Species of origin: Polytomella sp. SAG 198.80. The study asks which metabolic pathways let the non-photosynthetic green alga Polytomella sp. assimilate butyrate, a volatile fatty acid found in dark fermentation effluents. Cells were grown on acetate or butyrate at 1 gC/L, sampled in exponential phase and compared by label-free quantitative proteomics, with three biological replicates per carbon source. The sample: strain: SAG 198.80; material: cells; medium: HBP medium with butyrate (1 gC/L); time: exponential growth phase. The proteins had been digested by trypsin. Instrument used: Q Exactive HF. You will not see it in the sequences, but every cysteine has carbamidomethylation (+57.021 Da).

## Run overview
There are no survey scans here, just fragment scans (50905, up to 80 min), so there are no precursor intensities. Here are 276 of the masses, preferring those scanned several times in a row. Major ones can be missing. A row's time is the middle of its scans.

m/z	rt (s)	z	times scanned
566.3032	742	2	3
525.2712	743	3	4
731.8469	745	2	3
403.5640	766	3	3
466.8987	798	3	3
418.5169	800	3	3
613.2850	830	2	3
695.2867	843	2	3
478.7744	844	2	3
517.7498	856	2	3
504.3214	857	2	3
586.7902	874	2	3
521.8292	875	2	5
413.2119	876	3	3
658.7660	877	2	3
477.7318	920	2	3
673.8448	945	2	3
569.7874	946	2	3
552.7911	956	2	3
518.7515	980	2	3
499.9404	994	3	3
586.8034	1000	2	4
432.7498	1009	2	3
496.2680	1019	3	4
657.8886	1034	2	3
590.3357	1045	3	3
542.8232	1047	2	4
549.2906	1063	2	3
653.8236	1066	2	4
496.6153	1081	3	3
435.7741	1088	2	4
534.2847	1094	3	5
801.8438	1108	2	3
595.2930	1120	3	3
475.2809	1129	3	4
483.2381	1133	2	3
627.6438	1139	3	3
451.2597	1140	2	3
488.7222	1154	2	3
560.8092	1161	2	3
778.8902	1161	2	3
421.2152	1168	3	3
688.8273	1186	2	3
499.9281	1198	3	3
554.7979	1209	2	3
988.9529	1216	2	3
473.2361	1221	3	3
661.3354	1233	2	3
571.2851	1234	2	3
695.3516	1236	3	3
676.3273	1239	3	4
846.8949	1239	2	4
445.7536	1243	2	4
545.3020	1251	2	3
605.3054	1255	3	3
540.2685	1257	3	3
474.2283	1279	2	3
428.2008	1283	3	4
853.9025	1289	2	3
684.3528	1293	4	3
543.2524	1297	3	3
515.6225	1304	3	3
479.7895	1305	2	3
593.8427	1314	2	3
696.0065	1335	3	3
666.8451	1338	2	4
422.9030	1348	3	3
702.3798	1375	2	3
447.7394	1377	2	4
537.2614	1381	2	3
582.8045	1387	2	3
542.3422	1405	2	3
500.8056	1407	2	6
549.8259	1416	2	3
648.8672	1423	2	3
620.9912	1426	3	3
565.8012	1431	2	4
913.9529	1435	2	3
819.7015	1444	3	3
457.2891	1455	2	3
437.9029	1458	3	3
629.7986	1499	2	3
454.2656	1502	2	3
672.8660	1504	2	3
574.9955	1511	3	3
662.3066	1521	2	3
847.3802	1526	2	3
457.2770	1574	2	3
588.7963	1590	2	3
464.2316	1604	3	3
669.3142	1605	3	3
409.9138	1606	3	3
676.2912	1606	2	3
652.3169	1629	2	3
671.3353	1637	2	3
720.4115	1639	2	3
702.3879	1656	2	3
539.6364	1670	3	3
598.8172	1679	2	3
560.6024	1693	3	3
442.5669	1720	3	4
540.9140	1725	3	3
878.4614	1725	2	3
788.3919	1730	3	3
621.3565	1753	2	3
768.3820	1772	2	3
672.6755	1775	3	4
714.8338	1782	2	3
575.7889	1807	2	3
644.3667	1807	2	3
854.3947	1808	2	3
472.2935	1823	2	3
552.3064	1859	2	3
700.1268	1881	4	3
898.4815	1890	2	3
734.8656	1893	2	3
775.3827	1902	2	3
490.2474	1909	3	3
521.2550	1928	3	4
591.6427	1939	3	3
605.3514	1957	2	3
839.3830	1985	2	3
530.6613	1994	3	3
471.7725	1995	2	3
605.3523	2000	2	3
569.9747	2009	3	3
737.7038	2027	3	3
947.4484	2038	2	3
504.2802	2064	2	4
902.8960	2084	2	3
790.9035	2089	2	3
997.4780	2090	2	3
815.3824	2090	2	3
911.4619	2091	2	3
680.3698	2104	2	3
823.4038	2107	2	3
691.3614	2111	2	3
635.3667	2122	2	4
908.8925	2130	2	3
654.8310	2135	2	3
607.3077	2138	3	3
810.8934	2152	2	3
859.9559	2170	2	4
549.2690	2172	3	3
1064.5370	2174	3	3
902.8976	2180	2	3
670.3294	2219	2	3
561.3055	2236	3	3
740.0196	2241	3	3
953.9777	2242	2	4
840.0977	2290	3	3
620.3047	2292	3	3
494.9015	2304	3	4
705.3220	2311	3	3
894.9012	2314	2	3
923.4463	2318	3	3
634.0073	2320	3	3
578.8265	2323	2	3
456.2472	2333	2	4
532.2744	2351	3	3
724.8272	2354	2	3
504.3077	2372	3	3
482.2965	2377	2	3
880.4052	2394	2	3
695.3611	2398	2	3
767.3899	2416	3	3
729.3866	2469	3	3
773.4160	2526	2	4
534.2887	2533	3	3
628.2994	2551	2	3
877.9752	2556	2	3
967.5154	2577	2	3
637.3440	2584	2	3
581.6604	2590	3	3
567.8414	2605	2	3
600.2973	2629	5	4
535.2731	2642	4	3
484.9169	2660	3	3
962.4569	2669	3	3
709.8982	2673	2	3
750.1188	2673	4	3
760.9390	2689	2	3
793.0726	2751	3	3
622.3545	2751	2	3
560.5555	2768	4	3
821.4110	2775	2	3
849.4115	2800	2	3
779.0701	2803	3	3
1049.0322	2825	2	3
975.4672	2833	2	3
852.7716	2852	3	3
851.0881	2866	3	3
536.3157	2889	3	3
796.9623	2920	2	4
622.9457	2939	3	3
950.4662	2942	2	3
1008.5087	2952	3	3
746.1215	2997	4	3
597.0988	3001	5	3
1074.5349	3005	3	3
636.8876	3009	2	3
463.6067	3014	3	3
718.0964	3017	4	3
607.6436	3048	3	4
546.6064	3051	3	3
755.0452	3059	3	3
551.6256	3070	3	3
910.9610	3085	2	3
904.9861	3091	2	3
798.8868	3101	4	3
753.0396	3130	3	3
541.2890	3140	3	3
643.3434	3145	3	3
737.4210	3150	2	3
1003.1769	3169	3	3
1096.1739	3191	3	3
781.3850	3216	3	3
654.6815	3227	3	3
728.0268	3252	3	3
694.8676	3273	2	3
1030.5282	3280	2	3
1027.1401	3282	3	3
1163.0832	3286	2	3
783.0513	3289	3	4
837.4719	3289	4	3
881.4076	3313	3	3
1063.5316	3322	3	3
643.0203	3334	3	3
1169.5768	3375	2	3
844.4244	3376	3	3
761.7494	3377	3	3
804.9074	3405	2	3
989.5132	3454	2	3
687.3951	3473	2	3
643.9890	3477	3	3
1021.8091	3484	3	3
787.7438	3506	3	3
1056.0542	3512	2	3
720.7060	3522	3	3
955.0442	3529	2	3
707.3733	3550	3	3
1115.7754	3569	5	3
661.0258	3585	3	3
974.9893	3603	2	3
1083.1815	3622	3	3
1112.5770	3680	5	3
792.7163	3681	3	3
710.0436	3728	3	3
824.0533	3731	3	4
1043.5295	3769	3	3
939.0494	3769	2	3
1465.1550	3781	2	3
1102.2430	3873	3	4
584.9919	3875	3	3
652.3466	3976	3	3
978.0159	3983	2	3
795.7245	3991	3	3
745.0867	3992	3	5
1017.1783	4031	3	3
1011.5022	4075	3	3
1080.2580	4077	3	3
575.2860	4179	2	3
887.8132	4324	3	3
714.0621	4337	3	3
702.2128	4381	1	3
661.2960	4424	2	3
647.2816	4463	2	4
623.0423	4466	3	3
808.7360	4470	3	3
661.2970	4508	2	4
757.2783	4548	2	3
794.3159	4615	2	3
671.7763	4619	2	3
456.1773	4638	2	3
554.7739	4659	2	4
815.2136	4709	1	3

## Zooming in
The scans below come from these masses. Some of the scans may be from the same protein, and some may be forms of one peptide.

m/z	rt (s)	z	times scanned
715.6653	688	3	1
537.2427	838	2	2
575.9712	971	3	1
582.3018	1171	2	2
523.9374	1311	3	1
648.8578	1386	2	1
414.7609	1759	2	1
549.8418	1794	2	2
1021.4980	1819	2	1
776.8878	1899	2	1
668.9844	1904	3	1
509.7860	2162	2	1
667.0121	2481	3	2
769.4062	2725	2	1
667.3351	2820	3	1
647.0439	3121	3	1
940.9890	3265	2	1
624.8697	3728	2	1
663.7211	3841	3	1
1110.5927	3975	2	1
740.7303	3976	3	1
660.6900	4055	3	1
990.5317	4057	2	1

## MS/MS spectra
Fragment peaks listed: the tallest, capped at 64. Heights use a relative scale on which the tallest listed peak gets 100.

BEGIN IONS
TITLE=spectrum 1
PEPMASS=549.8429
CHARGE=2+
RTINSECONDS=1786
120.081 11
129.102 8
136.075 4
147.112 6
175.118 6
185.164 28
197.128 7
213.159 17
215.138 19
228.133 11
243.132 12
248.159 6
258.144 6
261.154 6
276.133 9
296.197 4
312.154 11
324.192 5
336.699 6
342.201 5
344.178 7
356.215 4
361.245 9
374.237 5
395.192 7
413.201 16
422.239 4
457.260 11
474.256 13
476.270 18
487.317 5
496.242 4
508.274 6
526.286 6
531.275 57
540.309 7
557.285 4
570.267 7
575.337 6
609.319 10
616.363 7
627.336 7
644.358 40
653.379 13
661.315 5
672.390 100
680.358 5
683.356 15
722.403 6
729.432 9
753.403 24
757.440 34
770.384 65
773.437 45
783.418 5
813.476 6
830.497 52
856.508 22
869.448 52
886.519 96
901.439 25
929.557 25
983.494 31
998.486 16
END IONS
Interpretation: IVLTPVDTLK
Match confidence: firm
Not ruled out: n/a
From: Mitochondrial carrier protein (PPAR00522_LOCUS7139, A0A7S0USL9, Polytomella parva)
Interpreted peaks: 129.102 = y(1)-H2O; 147.112 = y(1); 185.164 = a(2); 213.159 = b(2); 312.154 = internal PVD; 336.699 = y(6)++; 361.245 = y(3); 413.201 = internal TPVD; 476.270 = y(4); 526.286 = internal PVDTL; 575.337 = y(5); 672.390 = y(6); 773.437 = y(7); 886.519 = y(8)
Probably mixed in: APVTLELINK, charge 2, m/z 549.33; its peaks: 261.154 = y(2); 374.237 = y(3); 616.363 = y(5); 830.497 = y(7); 929.557 = y(8)

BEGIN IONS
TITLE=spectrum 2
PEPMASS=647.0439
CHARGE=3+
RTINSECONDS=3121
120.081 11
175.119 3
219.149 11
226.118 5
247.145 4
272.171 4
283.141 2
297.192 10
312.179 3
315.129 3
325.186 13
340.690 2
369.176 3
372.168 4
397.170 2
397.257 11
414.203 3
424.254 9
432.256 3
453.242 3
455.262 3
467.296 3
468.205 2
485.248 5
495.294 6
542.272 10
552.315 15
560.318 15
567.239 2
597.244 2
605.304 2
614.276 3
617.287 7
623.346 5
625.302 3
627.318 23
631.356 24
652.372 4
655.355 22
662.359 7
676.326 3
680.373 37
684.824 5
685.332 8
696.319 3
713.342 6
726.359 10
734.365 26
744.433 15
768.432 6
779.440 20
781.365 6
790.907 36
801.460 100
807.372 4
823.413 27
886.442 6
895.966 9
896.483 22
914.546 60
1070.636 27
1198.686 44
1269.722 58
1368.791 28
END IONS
Interpretation: VFPAGVVAGAGVLGLAYHIK
Match confidence: firm
Not ruled out: n/a
From: Transmembrane protein 14 (PPAR00522_LOCUS17973, A0A7S0YNV4, Polytomella parva)
Interpreted peaks: 120.081 = imm F; 219.149 = a(2); 226.118 = internal PAG; 247.145 = b(2); 325.186 = internal PAGV; 372.168 = internal AYH; 397.257 = y(3); 424.254 = internal PAGVV; 485.248 = internal LAYH; 495.294 = internal PAGVVA; 560.318 = y(4); 631.356 = y(5); 652.372 = b(7)-H2O; 744.433 = y(6); 801.460 = y(7); 914.546 = y(8); 1070.636 = y(10); 1198.686 = y(12); 1269.722 = y(13); 1368.791 = y(14)

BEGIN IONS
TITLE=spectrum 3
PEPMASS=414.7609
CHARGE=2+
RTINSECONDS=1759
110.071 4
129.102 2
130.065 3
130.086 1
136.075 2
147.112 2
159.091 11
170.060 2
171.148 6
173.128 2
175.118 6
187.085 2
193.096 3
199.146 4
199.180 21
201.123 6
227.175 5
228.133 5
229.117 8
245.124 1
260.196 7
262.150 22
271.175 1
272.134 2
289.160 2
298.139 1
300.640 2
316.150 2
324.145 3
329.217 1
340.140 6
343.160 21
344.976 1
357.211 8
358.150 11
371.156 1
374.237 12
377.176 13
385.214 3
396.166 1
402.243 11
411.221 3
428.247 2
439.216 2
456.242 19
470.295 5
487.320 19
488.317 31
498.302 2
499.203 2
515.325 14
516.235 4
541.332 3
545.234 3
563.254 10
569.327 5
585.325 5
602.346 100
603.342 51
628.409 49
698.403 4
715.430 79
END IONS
Interpretation: ILDLNLK
Match confidence: firm
Not ruled out: n/a
From: Uncharacterized protein (PPAR00522_LOCUS4464, A0A7S0UTQ1, Polytomella parva)
Interpreted peaks: 129.102 = y(1)-H2O; 130.086 = y(1)-NH3; 147.112 = y(1); 199.180 = a(2); 201.123 = internal LD-CO; 227.175 = b(2); 228.133 = internal LN; 229.117 = internal LD; 260.196 = y(2); 343.160 = internal DLN; 357.211 = y(3)-NH3; 374.237 = y(3); 456.242 = internal LDLN; 470.295 = y(4)-NH3; 487.320 = y(4); 541.332 = a(5); 569.327 = b(5); 585.325 = y(5)-NH3; 602.346 = y(5); 698.403 = y(6)-NH3; 715.430 = y(6)
Probably mixed in: VVLLLGGR, charge 2, m/z 413.78; its peaks: 175.118 = y(1); 289.160 = y(3); 402.243 = y(4); 515.325 = y(5); 628.409 = y(6)

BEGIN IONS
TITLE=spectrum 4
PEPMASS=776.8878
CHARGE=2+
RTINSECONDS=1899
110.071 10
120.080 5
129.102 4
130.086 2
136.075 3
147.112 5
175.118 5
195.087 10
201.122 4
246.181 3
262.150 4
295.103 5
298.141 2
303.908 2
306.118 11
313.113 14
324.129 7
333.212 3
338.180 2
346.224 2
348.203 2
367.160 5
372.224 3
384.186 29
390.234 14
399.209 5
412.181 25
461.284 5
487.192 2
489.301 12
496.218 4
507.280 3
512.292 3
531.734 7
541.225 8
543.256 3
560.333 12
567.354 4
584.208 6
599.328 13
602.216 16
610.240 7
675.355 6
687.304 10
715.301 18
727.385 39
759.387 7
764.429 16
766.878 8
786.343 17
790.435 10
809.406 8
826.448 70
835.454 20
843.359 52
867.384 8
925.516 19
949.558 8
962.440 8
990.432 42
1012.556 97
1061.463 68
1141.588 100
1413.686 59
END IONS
Interpretation: [Gln->pyro-Glu]-QSNVESVVQSLHSR
Match confidence: firm
Not ruled out: n/a
From: Uncharacterized protein (PPAR00522_LOCUS4464, A0A7S0UTQ1, Polytomella parva)
Interpreted peaks: 110.071 = imm H; 175.118 = y(1); 201.122 = internal SL; 262.150 = y(2); 295.103 = b(3)-H2O; 313.113 = b(3); 338.180 = internal SLH; 384.186 = a(4); 399.209 = y(3); 412.181 = b(4); 512.292 = y(4); 541.225 = b(5); 599.328 = y(5); 610.240 = b(6)-H2O; 727.385 = y(6); 826.448 = y(7); 925.516 = y(8); 1012.556 = y(9); 1141.588 = y(10)
Probably mixed in: HGEYDLAGFAVGSVK, charge 2, m/z 775.38; its peaks: 147.112 = y(1); 195.087 = b(2); 246.181 = y(2); 324.129 = b(3); 333.212 = y(3); 390.234 = y(4); 487.192 = b(4); 489.301 = y(5); 602.216 = b(5); 715.301 = b(6); 764.429 = y(8); 786.343 = b(7); 843.359 = b(8); 990.432 = b(9); 1061.463 = b(10)

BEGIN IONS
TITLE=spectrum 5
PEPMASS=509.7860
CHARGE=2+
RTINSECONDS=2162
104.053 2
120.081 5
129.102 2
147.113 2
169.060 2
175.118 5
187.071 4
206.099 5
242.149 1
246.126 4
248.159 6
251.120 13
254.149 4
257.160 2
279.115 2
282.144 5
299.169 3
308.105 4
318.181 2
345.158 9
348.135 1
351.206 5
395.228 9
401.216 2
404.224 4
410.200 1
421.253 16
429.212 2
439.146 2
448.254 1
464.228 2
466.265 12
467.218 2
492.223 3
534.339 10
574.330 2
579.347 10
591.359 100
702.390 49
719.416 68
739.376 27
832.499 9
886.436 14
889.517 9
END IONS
Interpretation: EGLQGLFVR
Match confidence: firm
Not ruled out: n/a
From: Mitochondrial carrier protein (PPAR00522_LOCUS7139, A0A7S0USL9, Polytomella parva)
Interpreted peaks: 120.081 = imm F; 169.060 = b(2)-H2O; 175.118 = y(1); 187.071 = b(2); 242.149 = internal LQ; 257.160 = y(2)-NH3; 282.144 = b(3)-H2O; 299.169 = internal GLQ; 318.181 = internal GLF; 404.224 = y(3)-NH3; 410.200 = b(4)-H2O; 421.253 = y(3); 467.218 = b(5)-H2O; 534.339 = y(4); 574.330 = y(5)-NH3; 591.359 = y(5); 702.390 = y(6)-NH3; 719.416 = y(6); 832.499 = y(7); 889.517 = y(8)

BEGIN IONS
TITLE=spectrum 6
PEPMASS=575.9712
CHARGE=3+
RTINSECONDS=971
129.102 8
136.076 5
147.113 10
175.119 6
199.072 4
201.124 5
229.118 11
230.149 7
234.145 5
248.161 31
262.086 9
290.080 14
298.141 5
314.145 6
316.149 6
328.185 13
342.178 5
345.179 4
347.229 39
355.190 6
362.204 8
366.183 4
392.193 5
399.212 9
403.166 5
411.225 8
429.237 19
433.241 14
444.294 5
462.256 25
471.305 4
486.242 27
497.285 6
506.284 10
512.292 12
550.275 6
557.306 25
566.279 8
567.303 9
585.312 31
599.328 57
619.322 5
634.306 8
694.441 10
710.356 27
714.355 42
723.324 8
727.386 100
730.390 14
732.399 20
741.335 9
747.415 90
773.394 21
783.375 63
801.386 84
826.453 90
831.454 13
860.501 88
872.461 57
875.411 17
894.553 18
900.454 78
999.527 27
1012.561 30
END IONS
Relative to scan 4, the neutral mass is about 173.13 Da heavier. The peaks in common include that scan's y(1), y(3), y(4), y(5), y(6), y(7) and y(9). Moved by the same mass: scan 4's b(3) to 486.242 (b(4) here), b(4) to 585.312 (b(5) here), b(5) to 714.355 (b(6) here).
Interpretation: RQSNVESVVQSLHSR
Match confidence: firm
Not ruled out: n/a
From: Uncharacterized protein (PPAR00522_LOCUS4464, A0A7S0UTQ1, Polytomella parva)
Interpreted peaks: 175.119 = y(1); 201.124 = internal SL; 229.118 = internal VE; 298.141 = internal VES-H2O; 316.149 = internal VES; 355.190 = y(6)-H2O++; 392.193 = b(7)-H2O++; 399.212 = y(3); 486.242 = b(4); 512.292 = y(4); 567.303 = b(5)-H2O; 585.312 = b(5); 599.328 = y(5); 710.356 = y(6)-NH3; 714.355 = b(6); 727.386 = y(6); 773.394 = a(7); 783.375 = b(7)-H2O; 801.386 = b(7); 826.453 = y(7); 872.461 = a(8); 900.454 = b(8); 999.527 = b(9); 1012.561 = y(9)

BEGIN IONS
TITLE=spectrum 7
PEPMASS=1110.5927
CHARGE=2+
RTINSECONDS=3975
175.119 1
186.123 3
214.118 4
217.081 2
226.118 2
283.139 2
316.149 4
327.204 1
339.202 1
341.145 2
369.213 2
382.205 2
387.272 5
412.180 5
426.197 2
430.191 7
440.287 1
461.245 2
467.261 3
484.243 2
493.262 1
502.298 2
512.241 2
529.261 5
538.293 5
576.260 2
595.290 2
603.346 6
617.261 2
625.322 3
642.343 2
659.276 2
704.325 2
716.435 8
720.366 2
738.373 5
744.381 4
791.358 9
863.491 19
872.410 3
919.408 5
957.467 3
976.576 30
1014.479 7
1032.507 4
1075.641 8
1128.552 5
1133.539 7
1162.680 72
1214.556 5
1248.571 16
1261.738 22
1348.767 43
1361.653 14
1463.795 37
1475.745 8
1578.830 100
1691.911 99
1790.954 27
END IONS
Interpretation: NVSEVLDDSVSVLFLTDIVR
Match confidence: firm
Not ruled out: n/a
From: 4Fe-4S ferredoxin-type domain-containing protein (PPAR00522_LOCUS357, A0A7S0UQ60, Polytomella parva)
Interpreted peaks: 175.119 = y(1); 186.123 = a(2); 214.118 = b(2); 217.081 = internal SE; 283.139 = b(3)-H2O; 316.149 = internal VSE; 387.272 = y(3); 412.180 = b(4)-H2O; 430.191 = b(4); 502.298 = y(4); 512.241 = b(5)-NH3; 529.261 = b(5); 603.346 = y(5); 625.322 = b(6)-NH3; 642.343 = b(6); 716.435 = y(6); 863.491 = y(7); 872.410 = b(8); 976.576 = y(8); 1075.641 = y(9); 1162.680 = y(10); 1261.738 = y(11); 1348.767 = y(12); 1463.795 = y(13); 1578.830 = y(14); 1691.911 = y(15); 1790.954 = y(16)

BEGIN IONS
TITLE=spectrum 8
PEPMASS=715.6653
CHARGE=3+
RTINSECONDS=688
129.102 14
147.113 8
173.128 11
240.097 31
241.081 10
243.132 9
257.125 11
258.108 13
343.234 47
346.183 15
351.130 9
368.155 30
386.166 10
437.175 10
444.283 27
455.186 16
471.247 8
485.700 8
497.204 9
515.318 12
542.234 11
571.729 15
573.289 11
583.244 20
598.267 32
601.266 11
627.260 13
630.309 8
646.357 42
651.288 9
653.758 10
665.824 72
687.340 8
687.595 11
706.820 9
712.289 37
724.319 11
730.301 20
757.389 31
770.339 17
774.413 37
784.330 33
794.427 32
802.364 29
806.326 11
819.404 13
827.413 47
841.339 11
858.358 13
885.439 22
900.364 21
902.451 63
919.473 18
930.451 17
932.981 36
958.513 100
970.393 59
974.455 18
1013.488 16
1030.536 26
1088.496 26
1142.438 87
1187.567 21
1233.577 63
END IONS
Interpretation: EQQSQEQEQQQQMATPVK
Match confidence: firm
Not ruled out: n/a
From: Uncharacterized protein (PPAR00522_LOCUS13082, A0A7S0V162, Polytomella parva)
Interpreted peaks: 129.102 = y(1)-H2O; 147.113 = y(1); 240.097 = b(2)-H2O; 241.081 = b(2)-NH3; 258.108 = b(2); 343.234 = y(3); 368.155 = b(3)-H2O; 386.166 = b(3); 444.283 = y(4); 455.186 = b(4)-H2O; 515.318 = y(5); 583.244 = b(5)-H2O; 646.357 = y(6); 712.289 = b(6)-H2O; 730.301 = b(6); 757.389 = y(7)-NH3; 774.413 = y(7); 841.339 = b(7)-NH3; 858.358 = b(7); 885.439 = y(8)-NH3; 1030.536 = y(9)

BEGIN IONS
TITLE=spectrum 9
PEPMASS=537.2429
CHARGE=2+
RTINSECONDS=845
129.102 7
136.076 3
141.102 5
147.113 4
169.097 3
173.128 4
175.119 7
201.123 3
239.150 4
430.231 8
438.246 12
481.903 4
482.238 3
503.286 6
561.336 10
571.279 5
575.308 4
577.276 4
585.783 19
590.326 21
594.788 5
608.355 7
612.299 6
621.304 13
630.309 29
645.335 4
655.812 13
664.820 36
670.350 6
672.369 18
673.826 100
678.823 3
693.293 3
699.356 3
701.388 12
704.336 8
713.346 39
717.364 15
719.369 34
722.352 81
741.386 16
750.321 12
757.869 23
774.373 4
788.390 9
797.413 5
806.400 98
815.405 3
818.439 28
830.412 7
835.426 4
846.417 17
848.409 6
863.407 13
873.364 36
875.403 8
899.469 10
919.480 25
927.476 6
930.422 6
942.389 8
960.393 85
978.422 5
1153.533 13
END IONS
Interpretation: none found

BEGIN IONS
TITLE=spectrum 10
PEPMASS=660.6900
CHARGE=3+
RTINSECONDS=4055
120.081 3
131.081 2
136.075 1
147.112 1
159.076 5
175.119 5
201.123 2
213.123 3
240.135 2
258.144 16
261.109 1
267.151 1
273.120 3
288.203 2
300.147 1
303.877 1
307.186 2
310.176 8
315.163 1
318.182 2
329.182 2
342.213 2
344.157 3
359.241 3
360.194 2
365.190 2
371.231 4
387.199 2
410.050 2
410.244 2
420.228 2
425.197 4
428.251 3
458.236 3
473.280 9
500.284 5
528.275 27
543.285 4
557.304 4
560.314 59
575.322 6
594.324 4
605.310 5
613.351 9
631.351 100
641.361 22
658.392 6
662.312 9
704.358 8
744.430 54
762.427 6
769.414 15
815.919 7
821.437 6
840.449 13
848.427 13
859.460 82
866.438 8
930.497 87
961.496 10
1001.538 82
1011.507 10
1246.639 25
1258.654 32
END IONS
Interpretation: SAVLGFFGSLAADLASNALR
Match confidence: firm
Not ruled out: n/a
From: Mitochondrial carrier protein (PPAR00522_LOCUS7139, A0A7S0USL9, Polytomella parva)
Interpreted peaks: 120.081 = imm F; 131.081 = a(2); 159.076 = b(2); 175.119 = y(1); 201.123 = internal SL; 240.135 = b(3)-H2O; 258.144 = b(3); 273.120 = internal ASN; 288.203 = y(2); 318.182 = internal LGF; 329.182 = internal GSLA; 342.213 = y(3)-NH3; 344.157 = internal ASNA; 359.241 = y(3); 371.231 = b(4); 410.244 = b(5)-H2O; 428.251 = b(5); 473.280 = y(4); 543.285 = y(5)-NH3; 557.304 = b(6)-H2O; 560.314 = y(5); 575.322 = b(6); 631.351 = y(6); 744.430 = y(7); 848.427 = b(9)-H2O; 859.460 = y(8); 866.438 = b(9); 930.497 = y(9); 1001.538 = y(10)

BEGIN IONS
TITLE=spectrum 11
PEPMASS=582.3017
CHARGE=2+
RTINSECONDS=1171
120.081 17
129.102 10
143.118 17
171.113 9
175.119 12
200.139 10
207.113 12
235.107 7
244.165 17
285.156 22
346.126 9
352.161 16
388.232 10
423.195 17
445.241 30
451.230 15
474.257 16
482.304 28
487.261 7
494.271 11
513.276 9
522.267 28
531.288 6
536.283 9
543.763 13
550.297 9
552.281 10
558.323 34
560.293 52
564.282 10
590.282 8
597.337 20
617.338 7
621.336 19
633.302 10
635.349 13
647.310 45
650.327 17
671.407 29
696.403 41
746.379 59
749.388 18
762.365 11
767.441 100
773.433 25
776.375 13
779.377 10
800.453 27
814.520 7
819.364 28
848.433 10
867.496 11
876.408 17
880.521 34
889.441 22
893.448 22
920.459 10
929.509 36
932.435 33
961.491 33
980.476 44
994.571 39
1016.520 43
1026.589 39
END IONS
Interpretation: FSEELISNPK
Match confidence: firm
Not ruled out: n/a
From: Uncharacterized protein (PPAR00522_LOCUS4464, A0A7S0UTQ1, Polytomella parva)
Interpreted peaks: 120.081 = imm F; 129.102 = y(1)-H2O; 207.113 = a(2); 235.107 = b(2); 244.165 = y(2); 445.241 = y(4); 558.323 = y(5); 671.407 = y(6); 800.453 = y(7); 1016.520 = y(9)

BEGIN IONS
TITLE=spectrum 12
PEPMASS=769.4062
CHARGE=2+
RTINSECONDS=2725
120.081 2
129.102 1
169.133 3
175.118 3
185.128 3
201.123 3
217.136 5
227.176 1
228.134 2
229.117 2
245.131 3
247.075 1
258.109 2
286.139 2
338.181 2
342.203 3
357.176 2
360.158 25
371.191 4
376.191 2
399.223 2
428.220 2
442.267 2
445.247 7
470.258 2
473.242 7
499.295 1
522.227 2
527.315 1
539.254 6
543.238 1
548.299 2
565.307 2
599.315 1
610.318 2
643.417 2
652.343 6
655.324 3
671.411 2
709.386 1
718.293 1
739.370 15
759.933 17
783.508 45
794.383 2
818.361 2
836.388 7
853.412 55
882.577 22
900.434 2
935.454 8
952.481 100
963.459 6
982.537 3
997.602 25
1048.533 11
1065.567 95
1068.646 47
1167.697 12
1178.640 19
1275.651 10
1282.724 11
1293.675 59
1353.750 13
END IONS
Interpretation: LMDIIVNSLYSNR
Match confidence: firm
Not ruled out: n/a
From: Histidine kinase/HSP90-like ATPase domain-containing protein (PPAR00522_LOCUS21960, A0A7S0VLQ9, Polytomella parva)
Interpreted peaks: 175.118 = y(1); 201.123 = internal SL; 217.136 = a(2); 227.176 = internal II; 229.117 = internal DI; 245.131 = b(2); 247.075 = internal MD; 342.203 = internal DII; 360.158 = b(3); 376.191 = y(3); 445.247 = a(4); 473.242 = b(4); 522.227 = y(4)-NH3; 539.254 = y(4); 652.343 = y(5); 739.370 = y(6); 836.388 = y(7)-NH3; 853.412 = y(7); 935.454 = y(8)-NH3; 952.481 = y(8); 1048.533 = y(9)-NH3; 1065.567 = y(9); 1178.640 = y(10); 1293.675 = y(11)
Probably mixed in: LAADVADVPTLIIAR, charge 2, m/z 769.45; its peaks: 185.128 = b(2); 371.191 = b(4); 470.258 = b(5); 783.508 = y(7); 882.577 = y(8); 997.602 = y(9); 1167.697 = y(11); 1282.724 = y(12)

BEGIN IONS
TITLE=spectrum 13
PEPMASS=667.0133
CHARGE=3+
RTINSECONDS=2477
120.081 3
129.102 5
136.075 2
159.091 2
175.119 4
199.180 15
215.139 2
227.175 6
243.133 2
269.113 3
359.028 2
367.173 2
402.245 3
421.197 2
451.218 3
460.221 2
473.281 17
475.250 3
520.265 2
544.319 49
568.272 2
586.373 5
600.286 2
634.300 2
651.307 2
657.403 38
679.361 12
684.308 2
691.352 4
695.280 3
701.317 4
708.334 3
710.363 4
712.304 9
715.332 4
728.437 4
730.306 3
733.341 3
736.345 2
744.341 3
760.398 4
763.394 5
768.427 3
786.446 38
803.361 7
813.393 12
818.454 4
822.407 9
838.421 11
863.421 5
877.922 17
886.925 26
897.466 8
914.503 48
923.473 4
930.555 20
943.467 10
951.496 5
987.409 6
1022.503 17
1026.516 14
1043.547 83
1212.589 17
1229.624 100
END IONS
Interpretation: LLENGDKWEQEIAANLR
Match confidence: firm
Not ruled out: n/a
From: 4Fe-4S ferredoxin-type domain-containing protein (PPAR00522_LOCUS357, A0A7S0UQ60, Polytomella parva)
Interpreted peaks: 159.091 = imm W; 175.119 = y(1); 199.180 = a(2); 215.139 = internal LE-CO; 227.175 = b(2); 243.133 = internal LE; 402.245 = y(3); 473.281 = y(4); 544.319 = y(5); 657.403 = y(6); 679.361 = y(11)++; 768.427 = y(7)-H2O; 786.446 = y(7); 822.407 = y(14)++; 877.922 = y(15)-H2O++; 886.925 = y(15)++; 914.503 = y(8); 943.467 = y(16)++; 1026.516 = y(9)-NH3; 1043.547 = y(9); 1212.589 = y(10)-NH3; 1229.624 = y(10)

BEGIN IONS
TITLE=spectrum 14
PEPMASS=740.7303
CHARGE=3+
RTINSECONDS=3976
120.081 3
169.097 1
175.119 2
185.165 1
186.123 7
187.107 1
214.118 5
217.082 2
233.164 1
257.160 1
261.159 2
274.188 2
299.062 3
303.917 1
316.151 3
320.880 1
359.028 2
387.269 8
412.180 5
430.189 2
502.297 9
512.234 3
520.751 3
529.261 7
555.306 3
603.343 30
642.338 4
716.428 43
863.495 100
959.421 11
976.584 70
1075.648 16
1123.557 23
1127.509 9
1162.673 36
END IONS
The same neutral mass as scan 7, in a different charge state and at about the same time. Shared peaks include scan 7's y(3), y(4), y(5), y(6), y(7), y(8), y(9) and y(10).
Interpretation: NVSEVLDDSVSVLFLTDIVR
Match confidence: firm
Not ruled out: n/a
From: 4Fe-4S ferredoxin-type domain-containing protein (PPAR00522_LOCUS357, A0A7S0UQ60, Polytomella parva)
Interpreted peaks: 120.081 = imm F; 169.097 = internal VS-H2O; 175.119 = y(1); 186.123 = a(2); 187.107 = internal VS; 214.118 = b(2); 217.082 = internal SE; 233.164 = internal LF-CO; 257.160 = y(2)-NH3; 261.159 = internal LF; 274.188 = y(2); 316.151 = internal VSE; 387.269 = y(3); 412.180 = b(4)-H2O; 430.189 = b(4); 502.297 = y(4); 512.234 = b(5)-NH3; 529.261 = b(5); 603.343 = y(5); 642.338 = b(6); 716.428 = y(6); 863.495 = y(7); 959.421 = b(9); 976.584 = y(8); 1075.648 = y(9); 1127.509 = b(11)-H2O; 1162.673 = y(10)

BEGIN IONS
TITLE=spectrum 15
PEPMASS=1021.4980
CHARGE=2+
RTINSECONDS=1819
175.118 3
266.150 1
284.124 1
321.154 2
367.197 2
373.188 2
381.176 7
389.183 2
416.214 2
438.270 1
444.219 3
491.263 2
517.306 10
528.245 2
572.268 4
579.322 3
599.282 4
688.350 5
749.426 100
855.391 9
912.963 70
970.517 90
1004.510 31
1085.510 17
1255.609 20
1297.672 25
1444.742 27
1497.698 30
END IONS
Interpretation: LMQAVNQGLNPGEAWQQR as its M+2 isotope
Match confidence: tentative
Not ruled out: LMQAVN[Deamidated]QGLNPGEAWQQR as its M+1 isotope, speculative; TDPPADFAQQPQLDAASIR as its M+1 isotope, speculative; LMQAVNQ[Deamidated]GLNPGEAWQQR as its M+1 isotope, speculative
From: GED domain-containing protein (PPAR00522_LOCUS9764, A0A7S0UVU4, Polytomella parva)
Interpreted peaks (best match): 175.118 = y(1); 373.188 = b(3); 444.219 = b(4); 688.350 = y(5); 1085.510 = y(9); 1255.609 = y(11); 1497.698 = y(13)

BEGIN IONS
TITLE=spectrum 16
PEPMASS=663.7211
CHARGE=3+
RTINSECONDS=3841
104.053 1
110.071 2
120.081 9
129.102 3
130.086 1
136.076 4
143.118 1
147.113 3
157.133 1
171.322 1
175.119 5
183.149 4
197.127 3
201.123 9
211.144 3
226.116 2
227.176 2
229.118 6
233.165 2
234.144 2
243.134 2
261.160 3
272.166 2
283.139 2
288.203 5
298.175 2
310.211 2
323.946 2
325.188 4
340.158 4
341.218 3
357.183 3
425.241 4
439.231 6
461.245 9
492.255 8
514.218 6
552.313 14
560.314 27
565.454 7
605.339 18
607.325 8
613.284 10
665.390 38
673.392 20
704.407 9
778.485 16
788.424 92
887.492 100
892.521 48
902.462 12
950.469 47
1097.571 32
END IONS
Interpretation: NPQVLLLNPLVDIVSQAR
Match confidence: firm
Not ruled out: n/a
From: Uncharacterized protein (PPAR00522_LOCUS13396, A0A7S0V5L5, Polytomella parva)
Interpreted peaks: 175.119 = y(1); 183.149 = internal PL-CO; 201.123 = internal DI-CO; 211.144 = internal PL; 226.116 = internal PQ; 227.176 = internal LL; 229.118 = internal DI; 310.211 = internal PLV; 325.188 = internal PQV; 340.158 = b(3); 341.218 = internal QVL; 357.183 = y(3)-NH3; 425.241 = internal PLVD; 439.231 = b(4); 461.245 = y(4); 552.313 = b(5); 560.314 = y(5); 665.390 = b(6); 673.392 = y(6); 778.485 = b(7); 788.424 = y(7); 887.492 = y(8); 892.521 = b(8)

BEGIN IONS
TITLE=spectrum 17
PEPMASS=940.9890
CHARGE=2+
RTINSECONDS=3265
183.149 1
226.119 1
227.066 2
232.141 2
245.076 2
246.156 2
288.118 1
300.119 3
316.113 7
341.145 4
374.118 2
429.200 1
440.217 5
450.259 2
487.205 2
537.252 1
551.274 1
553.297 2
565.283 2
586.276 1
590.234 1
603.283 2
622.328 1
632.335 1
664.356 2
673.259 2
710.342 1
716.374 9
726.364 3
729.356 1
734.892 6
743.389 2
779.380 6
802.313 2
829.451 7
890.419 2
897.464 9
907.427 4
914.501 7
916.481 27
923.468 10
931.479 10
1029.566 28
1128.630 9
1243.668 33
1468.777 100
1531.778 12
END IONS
Interpretation: SDPLPQDVISIIQNDAR
Match confidence: firm
Not ruled out: n/a
From: GED domain-containing protein (PPAR00522_LOCUS9764, A0A7S0UVU4, Polytomella parva)
Interpreted peaks: 226.119 = internal PQ; 246.156 = y(2); 300.119 = b(3); 341.145 = internal PQD; 553.297 = internal PQDVI; 603.283 = y(5); 622.328 = y(11)++; 716.374 = y(6); 726.364 = y(13)-NH3++; 734.892 = y(13)++; 829.451 = y(7); 897.464 = y(16)++; 916.481 = y(8); 1029.566 = y(9); 1128.630 = y(10); 1243.668 = y(11); 1468.777 = y(13)

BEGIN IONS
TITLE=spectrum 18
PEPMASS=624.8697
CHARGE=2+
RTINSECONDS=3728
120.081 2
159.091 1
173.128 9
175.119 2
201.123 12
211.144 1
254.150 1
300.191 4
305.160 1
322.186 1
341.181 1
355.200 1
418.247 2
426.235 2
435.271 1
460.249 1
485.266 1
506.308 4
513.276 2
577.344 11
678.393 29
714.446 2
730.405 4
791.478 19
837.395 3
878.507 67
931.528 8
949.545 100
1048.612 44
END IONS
Interpretation: SLVASLTAALFR
Match confidence: firm
Not ruled out: n/a
From: Mitochondrial carrier protein (PPAR00522_LOCUS7139, A0A7S0USL9, Polytomella parva)
Interpreted peaks: 120.081 = imm F; 173.128 = a(2); 175.119 = y(1); 201.123 = b(2); 300.191 = b(3); 305.160 = y(2)-NH3; 322.186 = y(2); 418.247 = y(3)-NH3; 435.271 = y(3); 506.308 = y(4); 577.344 = y(5); 678.393 = y(6); 791.478 = y(7); 878.507 = y(8); 931.528 = y(9)-H2O; 949.545 = y(9); 1048.612 = y(10)

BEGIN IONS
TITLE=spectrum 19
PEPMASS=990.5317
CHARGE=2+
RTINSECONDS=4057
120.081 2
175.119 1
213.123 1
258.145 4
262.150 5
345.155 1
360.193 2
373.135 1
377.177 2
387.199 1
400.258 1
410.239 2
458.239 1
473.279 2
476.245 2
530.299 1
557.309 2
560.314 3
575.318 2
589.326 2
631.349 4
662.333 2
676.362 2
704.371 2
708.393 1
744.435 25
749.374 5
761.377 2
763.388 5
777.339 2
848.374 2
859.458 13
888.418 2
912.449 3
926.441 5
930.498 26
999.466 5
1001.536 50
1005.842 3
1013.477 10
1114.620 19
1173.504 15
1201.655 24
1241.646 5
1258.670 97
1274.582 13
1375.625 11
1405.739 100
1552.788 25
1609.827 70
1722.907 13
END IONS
The same neutral mass as scan 10, at another charge and at about the same time. Recurring here: scan 10's y(1), y(4), y(5), y(6), y(7), y(8), y(9) and y(10).
Interpretation: SAVLGFFGSLAADLASNALR
Match confidence: firm
Not ruled out: n/a
From: Mitochondrial carrier protein (PPAR00522_LOCUS7139, A0A7S0USL9, Polytomella parva)
Interpreted peaks: 120.081 = imm F; 175.119 = y(1); 258.145 = b(3); 410.239 = b(5)-H2O; 473.279 = y(4); 557.309 = b(6)-H2O; 560.314 = y(5); 575.318 = b(6); 631.349 = y(6); 704.371 = b(7)-H2O; 744.435 = y(7); 859.458 = y(8); 930.498 = y(9); 1001.536 = y(10); 1114.620 = y(11); 1201.655 = y(12); 1241.646 = y(13)-NH3; 1258.670 = y(13); 1405.739 = y(14); 1609.827 = y(16); 1722.907 = y(17)
Probably mixed in: GILGFTDEQVVSSDFTTCSYSSIVDSR, charge 3, m/z 990.79; its peaks: 262.150 = y(2); 377.177 = y(3); 476.245 = y(4); 589.326 = y(5); 676.362 = y(6); 763.388 = y(7)

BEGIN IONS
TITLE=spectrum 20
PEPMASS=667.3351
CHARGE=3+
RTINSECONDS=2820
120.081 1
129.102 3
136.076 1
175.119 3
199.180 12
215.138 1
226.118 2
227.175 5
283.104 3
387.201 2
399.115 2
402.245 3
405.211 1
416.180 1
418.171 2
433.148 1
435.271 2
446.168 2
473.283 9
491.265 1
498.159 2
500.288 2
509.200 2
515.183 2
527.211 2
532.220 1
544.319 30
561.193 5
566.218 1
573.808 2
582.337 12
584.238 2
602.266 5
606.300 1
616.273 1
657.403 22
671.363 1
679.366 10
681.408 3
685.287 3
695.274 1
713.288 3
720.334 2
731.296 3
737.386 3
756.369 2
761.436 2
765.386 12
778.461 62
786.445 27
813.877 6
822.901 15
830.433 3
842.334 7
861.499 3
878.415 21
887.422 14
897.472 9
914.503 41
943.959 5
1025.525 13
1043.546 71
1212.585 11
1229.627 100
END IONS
Relative to scan 13, this peptide measures about 0.97 Da heavier. The peaks in common include scan 13's y(4), y(5), y(6), y(7), y(8), y(9), y(10) and y(11)++. Moved by the same mass, divided by the ion's charge: scan 13's y(14)++ to 822.901, y(15)++ to 887.422, y(16)++ to 943.959.
Interpretation: LLEN[Deamidated]GDKWEQEIAANLR
Match confidence: firm
Not ruled out: n/a
From: 4Fe-4S ferredoxin-type domain-containing protein (PPAR00522_LOCUS357, A0A7S0UQ60, Polytomella parva)
Interpreted peaks: 175.119 = y(1); 199.180 = a(2); 227.175 = b(2); 402.245 = y(3); 416.180 = internal N[Deamidated]GDK; 473.283 = y(4); 544.319 = y(5); 657.403 = y(6); 679.366 = y(11)++; 720.334 = b(12)-NH3++; 765.386 = y(13)++; 786.445 = y(7); 822.901 = y(14)++; 878.415 = y(15)-H2O++; 887.422 = y(15)++; 897.472 = y(8)-NH3; 914.503 = y(8); 943.959 = y(16)++; 1043.546 = y(9); 1229.627 = y(10)

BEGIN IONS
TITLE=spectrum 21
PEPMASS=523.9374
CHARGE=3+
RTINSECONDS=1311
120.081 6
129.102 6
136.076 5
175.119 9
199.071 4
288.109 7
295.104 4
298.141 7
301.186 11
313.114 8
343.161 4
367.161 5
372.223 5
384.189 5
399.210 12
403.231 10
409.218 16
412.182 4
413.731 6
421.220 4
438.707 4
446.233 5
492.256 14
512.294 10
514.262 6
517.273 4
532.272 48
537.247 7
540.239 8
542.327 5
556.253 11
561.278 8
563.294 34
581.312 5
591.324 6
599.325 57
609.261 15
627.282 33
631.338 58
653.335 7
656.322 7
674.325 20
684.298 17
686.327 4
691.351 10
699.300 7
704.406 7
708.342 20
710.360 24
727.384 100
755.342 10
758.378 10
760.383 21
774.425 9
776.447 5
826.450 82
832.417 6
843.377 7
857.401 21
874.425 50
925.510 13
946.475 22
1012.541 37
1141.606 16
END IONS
Compared with scan 4, the neutral mass is about 17.03 Da heavier. Shared peaks include scan 4's y(3), y(4), y(5), y(6), y(7), y(8), y(9) and y(10).
Interpretation: QSNVESVVQSLHSR
Match confidence: firm
Not ruled out: n/a
From: Uncharacterized protein (PPAR00522_LOCUS4464, A0A7S0UTQ1, Polytomella parva)
Interpreted peaks: 175.119 = y(1); 199.071 = b(2)-NH3; 313.114 = b(3)-NH3; 343.161 = internal NVE; 399.210 = y(3); 412.182 = b(4)-NH3; 413.731 = y(7)++; 512.294 = y(4); 540.239 = b(5)-H2O; 581.312 = y(5)-H2O; 599.325 = y(5); 710.360 = y(6)-NH3; 727.384 = y(6); 826.450 = y(7); 925.510 = y(8); 1012.541 = y(9); 1141.606 = y(10)

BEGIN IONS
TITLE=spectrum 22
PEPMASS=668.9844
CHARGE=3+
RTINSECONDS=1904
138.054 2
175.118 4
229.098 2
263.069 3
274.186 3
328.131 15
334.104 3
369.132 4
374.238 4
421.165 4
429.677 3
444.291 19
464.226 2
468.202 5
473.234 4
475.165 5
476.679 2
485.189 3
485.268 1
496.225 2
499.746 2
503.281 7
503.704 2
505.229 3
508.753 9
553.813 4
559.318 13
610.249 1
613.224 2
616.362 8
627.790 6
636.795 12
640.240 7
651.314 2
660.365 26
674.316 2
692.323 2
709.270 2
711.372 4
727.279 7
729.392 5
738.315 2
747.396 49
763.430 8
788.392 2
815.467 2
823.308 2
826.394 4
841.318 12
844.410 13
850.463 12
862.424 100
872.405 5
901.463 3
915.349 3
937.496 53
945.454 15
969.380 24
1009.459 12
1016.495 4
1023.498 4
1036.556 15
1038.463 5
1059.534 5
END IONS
Interpretation: ACHVGDSNQVSSFIEGAVK
Match confidence: firm
Not ruled out: n/a
From: Uncharacterized protein (PPAR00522_LOCUS4464, A0A7S0UTQ1, Polytomella parva)
Interpreted peaks: 369.132 = b(3); 374.238 = y(4); 421.165 = b(8)++; 468.202 = b(4); 476.679 = b(9)-NH3++; 485.189 = b(9)++; 485.268 = y(5)-H2O; 503.281 = y(5); 616.362 = y(6); 640.240 = b(6); 709.270 = b(7)-H2O; 727.279 = b(7); 763.430 = y(7); 823.308 = b(8)-H2O; 841.318 = b(8); 850.463 = y(8); 937.496 = y(9); 969.380 = b(9); 1036.556 = y(10)

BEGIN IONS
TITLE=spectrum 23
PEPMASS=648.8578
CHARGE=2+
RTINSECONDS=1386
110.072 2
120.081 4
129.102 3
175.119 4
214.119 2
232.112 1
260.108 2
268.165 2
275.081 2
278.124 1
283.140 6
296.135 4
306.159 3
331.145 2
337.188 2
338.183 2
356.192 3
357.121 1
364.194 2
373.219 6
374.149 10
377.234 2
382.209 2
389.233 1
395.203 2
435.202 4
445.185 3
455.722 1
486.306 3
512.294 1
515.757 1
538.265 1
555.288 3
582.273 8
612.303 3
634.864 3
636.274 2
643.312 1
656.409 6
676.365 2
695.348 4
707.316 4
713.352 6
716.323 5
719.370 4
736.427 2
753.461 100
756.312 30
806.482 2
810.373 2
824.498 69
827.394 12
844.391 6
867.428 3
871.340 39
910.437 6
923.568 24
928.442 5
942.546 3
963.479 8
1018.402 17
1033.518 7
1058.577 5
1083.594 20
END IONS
Interpretation: VNCVAPGIIPTR
Match confidence: firm
Not ruled out: n/a
From: Uncharacterized protein (PPAR00522_LOCUS4464, A0A7S0UTQ1, Polytomella parva)
Interpreted peaks: 175.119 = y(1); 214.119 = b(2); 232.112 = internal CV-CO; 260.108 = internal CV; 268.165 = internal VAP; 275.081 = internal NC; 331.145 = internal CVA; 356.192 = y(3)-NH3; 357.121 = b(3)-NH3; 373.219 = y(3); 374.149 = b(3); 377.234 = y(7)++; 445.185 = internal NCVA; 486.306 = y(4); 656.409 = y(6); 753.461 = y(7); 806.482 = y(8)-H2O; 824.498 = y(8); 923.568 = y(9); 1083.594 = y(10)

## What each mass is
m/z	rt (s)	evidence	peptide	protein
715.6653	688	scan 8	EQQSQEQEQQQQMATPVK	Uncharacterized protein (A0A7S0V162)
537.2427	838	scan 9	unknown	-
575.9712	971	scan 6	RQSNVESVVQSLHSR	Uncharacterized protein (A0A7S0UTQ1)
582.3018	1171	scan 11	FSEELISNPK	Uncharacterized protein (A0A7S0UTQ1)
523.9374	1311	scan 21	QSNVESVVQSLHSR	Uncharacterized protein (A0A7S0UTQ1)
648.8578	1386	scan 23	VNCVAPGIIPTR	Uncharacterized protein (A0A7S0UTQ1)
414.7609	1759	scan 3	ILDLNLK	Uncharacterized protein (A0A7S0UTQ1)
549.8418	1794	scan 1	IVLTPVDTLK	Mitochondrial carrier protein (A0A7S0USL9)
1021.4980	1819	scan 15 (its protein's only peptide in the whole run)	LMQAVNQGLNPGEAWQQR as its M+2 isotope (uncertain)	GED domain-containing protein (A0A7S0UVU4) (rests on one peptide)
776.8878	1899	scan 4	[Gln->pyro-Glu]-QSNVESVVQSLHSR	Uncharacterized protein (A0A7S0UTQ1)
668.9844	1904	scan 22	ACHVGDSNQVSSFIEGAVK	Uncharacterized protein (A0A7S0UTQ1)
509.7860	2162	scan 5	EGLQGLFVR	Mitochondrial carrier protein (A0A7S0USL9)
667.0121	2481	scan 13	LLENGDKWEQEIAANLR	4Fe-4S ferredoxin-type domain-containing protein (A0A7S0UQ60)
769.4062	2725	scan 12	LMDIIVNSLYSNR	Histidine kinase/HSP90-like ATPase domain-containing protein (A0A7S0VLQ9)
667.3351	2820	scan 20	LLEN[Deamidated]GDKWEQEIAANLR	4Fe-4S ferredoxin-type domain-containing protein (A0A7S0UQ60)
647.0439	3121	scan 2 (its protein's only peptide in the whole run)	VFPAGVVAGAGVLGLAYHIK	Transmembrane protein 14 (A0A7S0YNV4) (rests on one peptide)
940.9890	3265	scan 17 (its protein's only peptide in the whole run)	SDPLPQDVISIIQNDAR	GED domain-containing protein (A0A7S0UVU4) (rests on one peptide)
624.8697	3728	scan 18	SLVASLTAALFR	Mitochondrial carrier protein (A0A7S0USL9)
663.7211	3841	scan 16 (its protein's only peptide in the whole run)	NPQVLLLNPLVDIVSQAR	Uncharacterized protein (A0A7S0V5L5) (rests on one peptide)
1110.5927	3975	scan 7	NVSEVLDDSVSVLFLTDIVR	4Fe-4S ferredoxin-type domain-containing protein (A0A7S0UQ60)
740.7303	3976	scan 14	NVSEVLDDSVSVLFLTDIVR	4Fe-4S ferredoxin-type domain-containing protein (A0A7S0UQ60)
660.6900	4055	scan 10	SAVLGFFGSLAADLASNALR	Mitochondrial carrier protein (A0A7S0USL9)
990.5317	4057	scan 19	SAVLGFFGSLAADLASNALR	Mitochondrial carrier protein (A0A7S0USL9)

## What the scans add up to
- Scans 1, 5, 10, 18 and 19: 4 peptides of Mitochondrial carrier protein (PPAR00522_LOCUS7139, A0A7S0USL9, Polytomella parva). These scans cover residues 111-132, 202-221 and 247-255 of its 287 residues.
- Scans 3, 4, 6, 11, 21, 22 and 23: 6 peptides of Uncharacterized protein (PPAR00522_LOCUS4464, A0A7S0UTQ1, Polytomella parva). These scans cover residues 50-64, 72-90, 122-128 and 262-283 of its 333 residues.
- Scans 7, 13, 14 and 20: 2 peptides of 4Fe-4S ferredoxin-type domain-containing protein (PPAR00522_LOCUS357, A0A7S0UQ60, Polytomella parva). These scans cover residues 66-85 and 207-223 of its 229 residues.
- Scans 15 and 17: 2 peptides of GED domain-containing protein (PPAR00522_LOCUS9764, A0A7S0UVU4, Polytomella parva). These scans cover residues 106-123 and 274-290 of its 303 residues.